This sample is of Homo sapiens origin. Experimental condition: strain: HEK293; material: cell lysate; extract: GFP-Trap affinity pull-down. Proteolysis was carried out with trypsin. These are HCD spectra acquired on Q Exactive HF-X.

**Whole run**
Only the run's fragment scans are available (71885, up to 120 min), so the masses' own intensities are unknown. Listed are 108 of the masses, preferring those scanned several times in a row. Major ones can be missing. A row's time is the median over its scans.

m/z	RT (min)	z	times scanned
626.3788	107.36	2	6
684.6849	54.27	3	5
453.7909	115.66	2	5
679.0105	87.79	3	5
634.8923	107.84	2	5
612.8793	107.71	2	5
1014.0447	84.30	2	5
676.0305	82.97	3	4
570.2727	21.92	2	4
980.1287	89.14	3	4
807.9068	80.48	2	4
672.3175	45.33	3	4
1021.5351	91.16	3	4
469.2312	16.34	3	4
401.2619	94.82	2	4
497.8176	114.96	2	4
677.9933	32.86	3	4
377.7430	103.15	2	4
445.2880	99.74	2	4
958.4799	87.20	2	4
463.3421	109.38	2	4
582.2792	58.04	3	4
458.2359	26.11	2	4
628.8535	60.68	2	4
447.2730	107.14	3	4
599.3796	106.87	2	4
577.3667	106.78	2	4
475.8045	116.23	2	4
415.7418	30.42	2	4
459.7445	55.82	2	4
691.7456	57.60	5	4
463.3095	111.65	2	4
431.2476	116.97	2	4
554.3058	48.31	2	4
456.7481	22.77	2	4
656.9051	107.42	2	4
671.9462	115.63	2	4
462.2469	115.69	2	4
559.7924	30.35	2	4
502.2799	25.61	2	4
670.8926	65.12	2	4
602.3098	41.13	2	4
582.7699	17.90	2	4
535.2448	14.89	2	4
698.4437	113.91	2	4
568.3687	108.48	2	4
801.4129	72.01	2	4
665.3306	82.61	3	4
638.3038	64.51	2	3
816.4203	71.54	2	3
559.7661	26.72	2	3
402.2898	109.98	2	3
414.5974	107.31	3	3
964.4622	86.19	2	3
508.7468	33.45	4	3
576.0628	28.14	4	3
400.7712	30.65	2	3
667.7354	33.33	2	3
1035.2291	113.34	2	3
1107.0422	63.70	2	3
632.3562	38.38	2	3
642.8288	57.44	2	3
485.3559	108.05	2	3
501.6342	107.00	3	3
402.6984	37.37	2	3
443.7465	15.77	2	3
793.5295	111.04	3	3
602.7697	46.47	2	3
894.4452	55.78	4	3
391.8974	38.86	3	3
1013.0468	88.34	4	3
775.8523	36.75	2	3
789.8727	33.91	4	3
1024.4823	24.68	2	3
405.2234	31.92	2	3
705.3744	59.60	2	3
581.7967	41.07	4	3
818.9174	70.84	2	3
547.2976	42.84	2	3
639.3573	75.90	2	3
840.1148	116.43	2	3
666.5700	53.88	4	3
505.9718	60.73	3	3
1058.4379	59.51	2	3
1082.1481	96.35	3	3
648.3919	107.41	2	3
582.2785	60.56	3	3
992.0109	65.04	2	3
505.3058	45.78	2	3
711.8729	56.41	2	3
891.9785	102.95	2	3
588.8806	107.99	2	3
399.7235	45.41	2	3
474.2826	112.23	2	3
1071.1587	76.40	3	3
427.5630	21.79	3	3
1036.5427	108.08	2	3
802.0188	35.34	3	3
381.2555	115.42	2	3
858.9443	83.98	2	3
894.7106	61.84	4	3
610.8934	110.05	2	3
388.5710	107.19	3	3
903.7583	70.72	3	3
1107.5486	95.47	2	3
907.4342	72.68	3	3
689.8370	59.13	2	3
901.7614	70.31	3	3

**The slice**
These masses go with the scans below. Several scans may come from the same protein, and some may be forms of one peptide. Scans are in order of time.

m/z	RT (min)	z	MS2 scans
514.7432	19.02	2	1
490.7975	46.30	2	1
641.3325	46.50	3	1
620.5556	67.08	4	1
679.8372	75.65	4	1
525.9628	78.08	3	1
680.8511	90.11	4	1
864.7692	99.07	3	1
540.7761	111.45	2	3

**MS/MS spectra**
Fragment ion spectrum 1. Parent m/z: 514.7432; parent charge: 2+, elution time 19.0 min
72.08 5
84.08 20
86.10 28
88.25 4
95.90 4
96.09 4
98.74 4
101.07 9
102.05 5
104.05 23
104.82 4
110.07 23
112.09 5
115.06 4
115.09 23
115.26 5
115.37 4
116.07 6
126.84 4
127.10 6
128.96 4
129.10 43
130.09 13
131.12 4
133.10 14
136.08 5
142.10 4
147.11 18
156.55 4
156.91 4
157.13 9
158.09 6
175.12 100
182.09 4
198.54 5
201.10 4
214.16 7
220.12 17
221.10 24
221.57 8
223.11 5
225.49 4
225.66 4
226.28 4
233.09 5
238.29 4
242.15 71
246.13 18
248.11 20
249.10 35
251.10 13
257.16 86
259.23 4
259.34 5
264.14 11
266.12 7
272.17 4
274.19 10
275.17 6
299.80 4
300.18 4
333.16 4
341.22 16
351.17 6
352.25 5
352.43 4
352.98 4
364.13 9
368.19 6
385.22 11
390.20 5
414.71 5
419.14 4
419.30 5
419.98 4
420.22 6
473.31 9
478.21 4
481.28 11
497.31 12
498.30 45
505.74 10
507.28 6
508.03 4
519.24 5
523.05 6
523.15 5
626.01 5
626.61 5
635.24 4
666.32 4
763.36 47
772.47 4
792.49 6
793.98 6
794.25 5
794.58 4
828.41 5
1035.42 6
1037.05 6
Annotation: 147.11 [y1 +K] | 275.17 [y3 +GA] | 390.20 [y4 +D] | 519.24 [y5 +E] | 666.32 [y6 +F] | 763.36 [y7 +P] | 266.12 [b2 +QH] | 129.10 [y1-H2O] | 130.09 [y1-NH3] | 257.16 [y3-H2O] | 248.11 [b2-H2O] | 249.10 [b2-NH3] | 101.07 [a1] | 505.74 [prec-H2O++] | 84.08 [immonium K-NH3] | 102.05 [immonium E] | 110.07 [immonium H]
ID: QHPFEDGAK [0.99]

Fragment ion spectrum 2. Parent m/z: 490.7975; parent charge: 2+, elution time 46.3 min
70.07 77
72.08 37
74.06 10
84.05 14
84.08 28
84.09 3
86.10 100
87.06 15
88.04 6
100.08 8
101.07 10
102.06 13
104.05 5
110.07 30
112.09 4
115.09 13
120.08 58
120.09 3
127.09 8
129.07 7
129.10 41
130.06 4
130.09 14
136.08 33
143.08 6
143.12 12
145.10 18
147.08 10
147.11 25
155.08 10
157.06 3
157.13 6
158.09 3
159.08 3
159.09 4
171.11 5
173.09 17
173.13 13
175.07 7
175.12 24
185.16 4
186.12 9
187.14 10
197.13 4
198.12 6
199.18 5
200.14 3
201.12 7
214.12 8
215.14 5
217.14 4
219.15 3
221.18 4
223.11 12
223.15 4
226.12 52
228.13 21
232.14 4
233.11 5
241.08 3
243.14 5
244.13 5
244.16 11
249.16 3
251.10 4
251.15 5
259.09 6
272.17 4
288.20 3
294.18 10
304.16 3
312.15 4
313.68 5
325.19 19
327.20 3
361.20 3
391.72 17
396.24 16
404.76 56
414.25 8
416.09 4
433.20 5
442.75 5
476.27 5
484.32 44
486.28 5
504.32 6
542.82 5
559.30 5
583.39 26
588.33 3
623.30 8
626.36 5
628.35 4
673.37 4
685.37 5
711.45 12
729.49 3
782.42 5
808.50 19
Annotation: 175.12 [y1 +R] | 288.20 [y2 +L] | 484.32 [y4 +PV] | 583.39 [y5 +V] | 711.45 [y6 +Q] | 808.50 [y7 +P] | 404.76 [y7++] | 173.09 [b2 +AT] | 158.09 [y1-NH3] | 396.24 [y7-NH3++] | 155.08 [b2-H2O] | 145.10 [a2] | 325.19 [internal-PQV] | 70.07 [immonium P] | 72.08 [immonium V] | 74.06 [immonium T] | 84.05 [immonium Q-NH3] | 86.10 [immonium L/I] | 101.07 [immonium Q] | 112.09 [immonium R-NH3]
ID: ATPQVPVLR [0.85]

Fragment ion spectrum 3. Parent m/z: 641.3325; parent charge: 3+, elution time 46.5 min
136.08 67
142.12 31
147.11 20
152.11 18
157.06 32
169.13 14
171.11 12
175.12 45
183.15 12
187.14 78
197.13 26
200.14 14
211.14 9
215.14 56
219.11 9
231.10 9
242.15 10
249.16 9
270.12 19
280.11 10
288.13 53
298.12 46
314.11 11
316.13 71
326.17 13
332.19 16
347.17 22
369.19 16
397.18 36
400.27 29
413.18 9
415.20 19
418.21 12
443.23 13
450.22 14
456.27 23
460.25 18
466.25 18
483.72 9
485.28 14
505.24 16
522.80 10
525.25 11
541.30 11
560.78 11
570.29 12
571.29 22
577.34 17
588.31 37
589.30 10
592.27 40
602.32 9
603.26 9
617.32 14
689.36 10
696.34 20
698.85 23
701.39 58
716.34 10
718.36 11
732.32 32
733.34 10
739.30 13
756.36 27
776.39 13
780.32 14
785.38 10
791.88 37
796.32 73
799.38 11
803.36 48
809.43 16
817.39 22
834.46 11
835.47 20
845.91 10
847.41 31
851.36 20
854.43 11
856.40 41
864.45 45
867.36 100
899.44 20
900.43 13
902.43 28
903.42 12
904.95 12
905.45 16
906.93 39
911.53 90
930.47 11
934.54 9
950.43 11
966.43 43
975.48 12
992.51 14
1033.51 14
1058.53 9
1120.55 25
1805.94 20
Annotation: 147.11 [y1 +K] | 332.19 [y3 +NA] | 460.25 [y4 +Q] | 588.31 [y5 +Q] | 701.39 [y6 +L] | 864.45 [y7 +Y] | 992.51 [y8 +Q] | 854.43 [y14++] | 904.95 [y15++ +T] | 215.14 [b2 +LT] | 716.34 [b6] | 817.39 [b7 +T] | 930.47 [b8 +L] | 1058.53 [b9 +Q] | 200.14 [y2-H2O] | 443.23 [y4-NH3] | 571.29 [y5-NH3] | 975.48 [y8-NH3] | 845.91 [y14-NH3++] | 197.13 [b2-H2O] | 326.17 [b3-H2O] | 799.38 [b7-H2O] | 187.14 [a2] | 136.08 [immonium Y] | 905.45 [y15++ iso1]
ID: LTEDKETLQYLQQNAK [0.99]

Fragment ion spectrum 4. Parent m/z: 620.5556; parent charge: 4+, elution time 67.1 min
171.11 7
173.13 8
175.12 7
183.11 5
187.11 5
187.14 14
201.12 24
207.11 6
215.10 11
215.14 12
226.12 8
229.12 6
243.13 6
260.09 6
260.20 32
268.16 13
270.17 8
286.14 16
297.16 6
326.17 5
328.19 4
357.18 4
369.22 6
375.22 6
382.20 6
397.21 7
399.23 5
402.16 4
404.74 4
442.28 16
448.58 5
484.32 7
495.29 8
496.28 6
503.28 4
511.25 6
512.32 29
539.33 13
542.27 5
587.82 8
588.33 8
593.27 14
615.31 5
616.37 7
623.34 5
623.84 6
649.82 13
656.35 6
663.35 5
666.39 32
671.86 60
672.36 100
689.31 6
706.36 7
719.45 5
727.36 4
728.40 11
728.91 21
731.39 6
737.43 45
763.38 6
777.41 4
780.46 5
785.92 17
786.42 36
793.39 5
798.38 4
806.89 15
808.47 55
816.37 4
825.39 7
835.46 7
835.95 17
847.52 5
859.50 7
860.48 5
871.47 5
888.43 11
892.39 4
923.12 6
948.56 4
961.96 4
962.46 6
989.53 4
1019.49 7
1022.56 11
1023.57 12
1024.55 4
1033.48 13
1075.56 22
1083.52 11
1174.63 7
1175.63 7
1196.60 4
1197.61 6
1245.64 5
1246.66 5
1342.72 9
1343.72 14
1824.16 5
Annotation: 175.12 [y1 +R] | 593.27 [y9++] | 649.82 [y10++ +I] | 706.36 [y11++ +L] | 763.38 [y12++ +N] | 806.89 [y13++ +S] | 888.43 [y14++ +Y] | 961.96 [y15++ +F] | 201.12 [b2 +VT] | 798.38 [y13-NH3++] | 183.11 [b2-H2O] | 173.13 [a2] | 962.46 [y15++ iso1]
ID: VTLENFYSNLIAQHEEREMR [0.90]

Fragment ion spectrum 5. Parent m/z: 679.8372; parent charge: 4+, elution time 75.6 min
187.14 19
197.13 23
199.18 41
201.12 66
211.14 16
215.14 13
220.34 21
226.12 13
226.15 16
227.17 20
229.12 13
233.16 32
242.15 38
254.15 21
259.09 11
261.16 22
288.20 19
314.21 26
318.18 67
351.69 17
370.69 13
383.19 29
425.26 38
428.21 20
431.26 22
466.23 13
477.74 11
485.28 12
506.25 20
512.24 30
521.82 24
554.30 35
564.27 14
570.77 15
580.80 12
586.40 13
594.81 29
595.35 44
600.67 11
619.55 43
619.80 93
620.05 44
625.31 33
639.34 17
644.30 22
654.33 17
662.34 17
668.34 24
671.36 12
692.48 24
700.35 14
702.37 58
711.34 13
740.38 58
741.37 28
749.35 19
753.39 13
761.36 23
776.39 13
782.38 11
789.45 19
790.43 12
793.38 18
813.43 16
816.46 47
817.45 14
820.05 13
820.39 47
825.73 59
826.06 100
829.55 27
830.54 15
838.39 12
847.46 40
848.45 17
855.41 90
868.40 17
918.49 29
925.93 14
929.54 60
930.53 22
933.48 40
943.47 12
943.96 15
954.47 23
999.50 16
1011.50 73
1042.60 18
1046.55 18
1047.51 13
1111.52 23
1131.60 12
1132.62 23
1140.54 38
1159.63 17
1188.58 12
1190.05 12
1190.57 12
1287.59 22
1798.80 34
Annotation: 288.20 [y2 +IR] | 425.26 [y3 +H] | 554.30 [y4 +E] | 740.38 [y5 +W] | 370.69 [y5++] | 855.41 [y6 +D] | 428.21 [y6++] | 954.47 [y7 +V] | 477.74 [y7++] | 1011.50 [y8 +G] | 506.25 [y8++] | 1140.54 [y9 +E] | 570.77 [y9++] | 1287.59 [y10 +F] | 644.30 [y10++] | 761.36 [y12++ +SF] | 925.93 [y15++ +KSN] | 1111.52 [y18++ +EEI] | 793.38 [y20+++ +GV] | 825.73 [y21+++ +P] | 619.55 [y21++++] | 242.15 [b3 +IGA] | 848.45 [b9-H2O] | 226.12 [internal-GAP] | 254.15 [internal-PGV] | 383.19 [internal-PGVE] | 512.24 [internal-PGVEE] | 625.31 [internal-PGVEEI] | 619.80 [y21++++ iso1] | 620.05 [y21++++ iso2] | 826.06 [y21+++ iso1]
ID: IGAPGVEEIKSNSFFEGVDWEHIR [0.99]
Probable co-eluting peptide: GLFIIDDKGILR, charge 2, m/z 680.40; its peaks: 318.18 [b3] | 431.26 [b4] | 816.46 [y7] | 929.54 [y8]

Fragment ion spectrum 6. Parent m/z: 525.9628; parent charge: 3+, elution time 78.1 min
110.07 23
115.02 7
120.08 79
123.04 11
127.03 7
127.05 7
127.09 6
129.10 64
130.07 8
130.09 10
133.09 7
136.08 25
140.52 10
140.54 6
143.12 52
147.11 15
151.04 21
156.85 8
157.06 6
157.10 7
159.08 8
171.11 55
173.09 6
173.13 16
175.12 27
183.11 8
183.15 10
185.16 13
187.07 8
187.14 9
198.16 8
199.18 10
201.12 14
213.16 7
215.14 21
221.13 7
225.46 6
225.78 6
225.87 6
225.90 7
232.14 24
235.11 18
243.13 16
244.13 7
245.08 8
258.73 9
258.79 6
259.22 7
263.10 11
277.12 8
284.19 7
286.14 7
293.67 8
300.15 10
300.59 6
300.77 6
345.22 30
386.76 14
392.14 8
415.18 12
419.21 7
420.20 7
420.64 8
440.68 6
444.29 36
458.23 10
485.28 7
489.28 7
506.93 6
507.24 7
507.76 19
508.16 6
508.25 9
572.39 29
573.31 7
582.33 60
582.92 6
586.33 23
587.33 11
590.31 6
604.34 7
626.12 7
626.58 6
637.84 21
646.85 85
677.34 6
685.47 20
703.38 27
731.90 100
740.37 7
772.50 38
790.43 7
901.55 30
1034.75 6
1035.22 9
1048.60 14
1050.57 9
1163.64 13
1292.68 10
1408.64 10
Annotation: 175.12 [y1 +R] | 232.14 [y2 +G] | 345.22 [y3 +I] | 444.29 [y4 +V] | 572.39 [y5 +K] | 685.47 [y6 +L] | 772.50 [y7 +S] | 386.76 [y7++] | 901.55 [y8 +E] | 1163.64 [y10 +DF] | 582.33 [y10++] | 1292.68 [y11 +E] | 646.85 [y11++] | 703.38 [y12++ +L] | 731.90 [y13++ +G] | 171.11 [b2 +LG] | 284.19 [b3 +L] | 637.84 [y11-H2O++] | 143.12 [a2] | 173.13 [internal-SL-CO] | 183.11 [internal-SL-H2O] | 185.16 [internal-VI-CO] | 201.12 [internal-SL] | 213.16 [internal-VI] | 215.14 [internal-LE-CO] | 235.11 [internal-DF-CO] | 243.13 [internal-LE] | 245.08 [internal-ED] | 263.10 [internal-DF] | 277.12 [internal-FE] | 392.14 [internal-EDF] | 415.18 [internal-GLED] | 120.08 [immonium F]
ID: LGLEDFESLKVIGR [0.99]

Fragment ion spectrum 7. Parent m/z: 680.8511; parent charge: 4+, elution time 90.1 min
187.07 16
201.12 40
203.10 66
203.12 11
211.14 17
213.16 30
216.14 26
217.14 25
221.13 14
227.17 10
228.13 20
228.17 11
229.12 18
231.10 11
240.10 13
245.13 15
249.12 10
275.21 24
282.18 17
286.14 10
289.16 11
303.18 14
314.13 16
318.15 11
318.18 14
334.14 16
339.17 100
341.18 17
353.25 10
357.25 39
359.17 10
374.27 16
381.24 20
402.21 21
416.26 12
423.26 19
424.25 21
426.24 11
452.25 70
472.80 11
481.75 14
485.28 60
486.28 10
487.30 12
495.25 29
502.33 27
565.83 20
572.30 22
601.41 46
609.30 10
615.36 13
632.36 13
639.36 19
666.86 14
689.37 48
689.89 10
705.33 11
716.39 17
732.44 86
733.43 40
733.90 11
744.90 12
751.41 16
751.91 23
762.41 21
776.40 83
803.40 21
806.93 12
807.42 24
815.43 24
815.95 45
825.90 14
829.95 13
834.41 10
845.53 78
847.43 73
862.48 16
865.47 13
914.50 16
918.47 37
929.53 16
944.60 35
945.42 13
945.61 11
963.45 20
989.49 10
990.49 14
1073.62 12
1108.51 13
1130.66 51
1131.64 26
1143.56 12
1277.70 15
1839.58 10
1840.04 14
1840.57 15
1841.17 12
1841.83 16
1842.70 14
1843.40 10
Annotation: 275.21 [y2 +KK] | 374.27 [y3 +V] | 502.33 [y4 +Q] | 601.41 [y5 +V] | 732.44 [y6 +M] | 845.53 [y7 +L] | 423.26 [y7++] | 944.60 [y8 +V] | 472.80 [y8++] | 1073.62 [y9 +E] | 1130.66 [y10 +G] | 565.83 [y10++] | 1277.70 [y11 +F] | 639.36 [y11++] | 689.89 [y12++ +T] | 806.93 [y14++ +FS] | 203.10 [b2 +TT] | 1108.51 [b9] | 357.25 [y3-NH3] | 314.13 [b3-H2O] | 286.14 [internal-GEV] | 334.14 [internal-FGE] | 359.17 [internal-MVQ]
ID: TTEQDLKEYFSTFGEVLMVQVKK [0.99]
Probable co-eluting peptide: AVPLAVPLGQTEVFQALQR, charge 3, m/z 679.72; its peaks: 303.18 [y2] | 381.24 [b4] | 416.26 [y3] | 487.30 [y4] | 615.36 [y5]

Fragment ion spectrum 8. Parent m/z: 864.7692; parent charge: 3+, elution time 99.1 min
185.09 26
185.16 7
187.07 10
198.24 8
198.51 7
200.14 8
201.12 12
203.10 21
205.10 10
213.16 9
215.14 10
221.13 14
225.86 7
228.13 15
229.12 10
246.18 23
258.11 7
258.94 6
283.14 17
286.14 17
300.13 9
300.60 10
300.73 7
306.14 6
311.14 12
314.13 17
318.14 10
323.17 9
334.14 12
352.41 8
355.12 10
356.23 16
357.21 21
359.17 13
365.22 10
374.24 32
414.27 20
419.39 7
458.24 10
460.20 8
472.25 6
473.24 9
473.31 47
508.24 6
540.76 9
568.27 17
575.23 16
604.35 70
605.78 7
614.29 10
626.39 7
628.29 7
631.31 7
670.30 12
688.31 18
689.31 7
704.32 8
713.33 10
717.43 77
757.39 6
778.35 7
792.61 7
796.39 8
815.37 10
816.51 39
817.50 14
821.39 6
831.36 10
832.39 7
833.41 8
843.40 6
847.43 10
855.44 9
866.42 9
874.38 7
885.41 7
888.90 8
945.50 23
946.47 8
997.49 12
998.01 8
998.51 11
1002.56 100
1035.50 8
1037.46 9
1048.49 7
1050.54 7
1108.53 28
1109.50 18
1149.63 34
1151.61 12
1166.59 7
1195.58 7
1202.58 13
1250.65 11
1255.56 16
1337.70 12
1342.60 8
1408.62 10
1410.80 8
Against scan 7, this peptide measures about 128.09 Da lighter. Shared peaks include that scan's b2. Shifted by that mass: scan 7's y3 to 246.18 (y2 here), y4 to 374.24 (y3 here), y5 to 473.31 (y4 here), y6 to 604.35 (y5 here), y7 to 717.43 (y6 here).
Annotation: 246.18 [y2 +VK] | 374.24 [y3 +Q] | 473.31 [y4 +V] | 604.35 [y5 +M] | 717.43 [y6 +L] | 816.51 [y7 +V] | 1002.56 [y9 +GE] | 1149.63 [y10 +F] | 1337.70 [y12 +ST] | 203.10 [b2 +TT] | 460.20 [b4 +EQ] | 575.23 [b5 +D] | 688.31 [b6 +L] | 628.29 [b10++] | 1342.60 [b11 +S] | 888.90 [b15++] | 356.23 [y3-H2O] | 357.21 [y3-NH3] | 185.09 [b2-H2O] | 314.13 [b3-H2O] | 670.30 [b6-H2O] | 713.33 [b12-H2O++] | 815.37 [b14-H2O++] | 185.16 [internal-VL-CO] | 187.07 [internal-GE] | 200.14 [internal-VQ-CO] | 201.12 [internal-DL-CO] | 205.10 [internal-FG] | 213.16 [internal-VL] | 228.13 [internal-VQ] | 229.12 [internal-DL] | 258.11 [internal-EQ] | 283.14 [internal-YF-CO] | 286.14 [internal-GEV] | 306.14 [internal-TFG] | 311.14 [internal-YF] | 334.14 [internal-FGE] | 458.24 [internal-MVQV] | 473.24 [internal-EVLM] | 568.27 [internal-KEYF]
ID: TTEQDLKEYFSTFGEVLMVQVK [0.99]

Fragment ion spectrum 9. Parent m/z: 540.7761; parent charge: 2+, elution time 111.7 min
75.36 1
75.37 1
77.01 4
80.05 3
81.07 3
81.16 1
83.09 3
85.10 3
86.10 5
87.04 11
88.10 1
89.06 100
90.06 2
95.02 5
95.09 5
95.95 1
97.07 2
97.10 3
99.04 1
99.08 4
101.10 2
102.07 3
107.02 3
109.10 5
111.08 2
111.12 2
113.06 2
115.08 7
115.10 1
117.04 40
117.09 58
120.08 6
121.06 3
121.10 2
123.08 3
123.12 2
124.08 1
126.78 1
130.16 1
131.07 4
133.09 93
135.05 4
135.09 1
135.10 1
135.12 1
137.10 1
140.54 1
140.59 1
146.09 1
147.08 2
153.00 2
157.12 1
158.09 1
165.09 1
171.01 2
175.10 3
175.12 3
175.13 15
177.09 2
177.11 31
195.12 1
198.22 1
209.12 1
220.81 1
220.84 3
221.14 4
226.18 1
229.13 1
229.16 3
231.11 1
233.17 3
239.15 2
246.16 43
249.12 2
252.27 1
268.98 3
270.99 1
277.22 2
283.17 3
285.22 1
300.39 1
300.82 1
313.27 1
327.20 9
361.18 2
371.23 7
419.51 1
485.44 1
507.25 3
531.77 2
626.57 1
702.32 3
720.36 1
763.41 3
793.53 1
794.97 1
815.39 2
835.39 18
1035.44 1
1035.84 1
Annotation: no ion series assigned
ID: unknown

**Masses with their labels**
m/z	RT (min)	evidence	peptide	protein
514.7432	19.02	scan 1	QHPFEDGAK	GAK
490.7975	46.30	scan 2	ATPQVPVLR	TUBGCP2
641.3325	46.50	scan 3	LTEDKETLQYLQQNAK	TUBGCP2
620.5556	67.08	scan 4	VTLENFYSNLIAQHEEREMR	STK38
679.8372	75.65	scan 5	IGAPGVEEIKSNSFFEGVDWEHIR	STK38
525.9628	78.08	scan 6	LGLEDFESLKVIGR	STK38
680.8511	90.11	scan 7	TTEQDLKEYFSTFGEVLMVQVKK	TARDBP
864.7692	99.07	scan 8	TTEQDLKEYFSTFGEVLMVQVK	TARDBP
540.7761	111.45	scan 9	not assigned	-

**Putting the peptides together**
- Scans 2 and 3: 2 peptides of Gamma-tubulin complex component 2 (TUBGCP2, Q9BSJ2). These scans cover residues 88-103 and 880-888 of its 902 residues.
- Scans 4, 5 and 6: 3 peptides of Serine/threonine-protein kinase 38 (STK38, Q15208). These scans cover residues 25-44, 84-97 and 368-391 of its 465 residues.
- Scans 7 and 8: 2 peptides of TAR DNA-binding protein 43 (TARDBP, Q13148). These scans cover residues 115-137 of its 414 residues.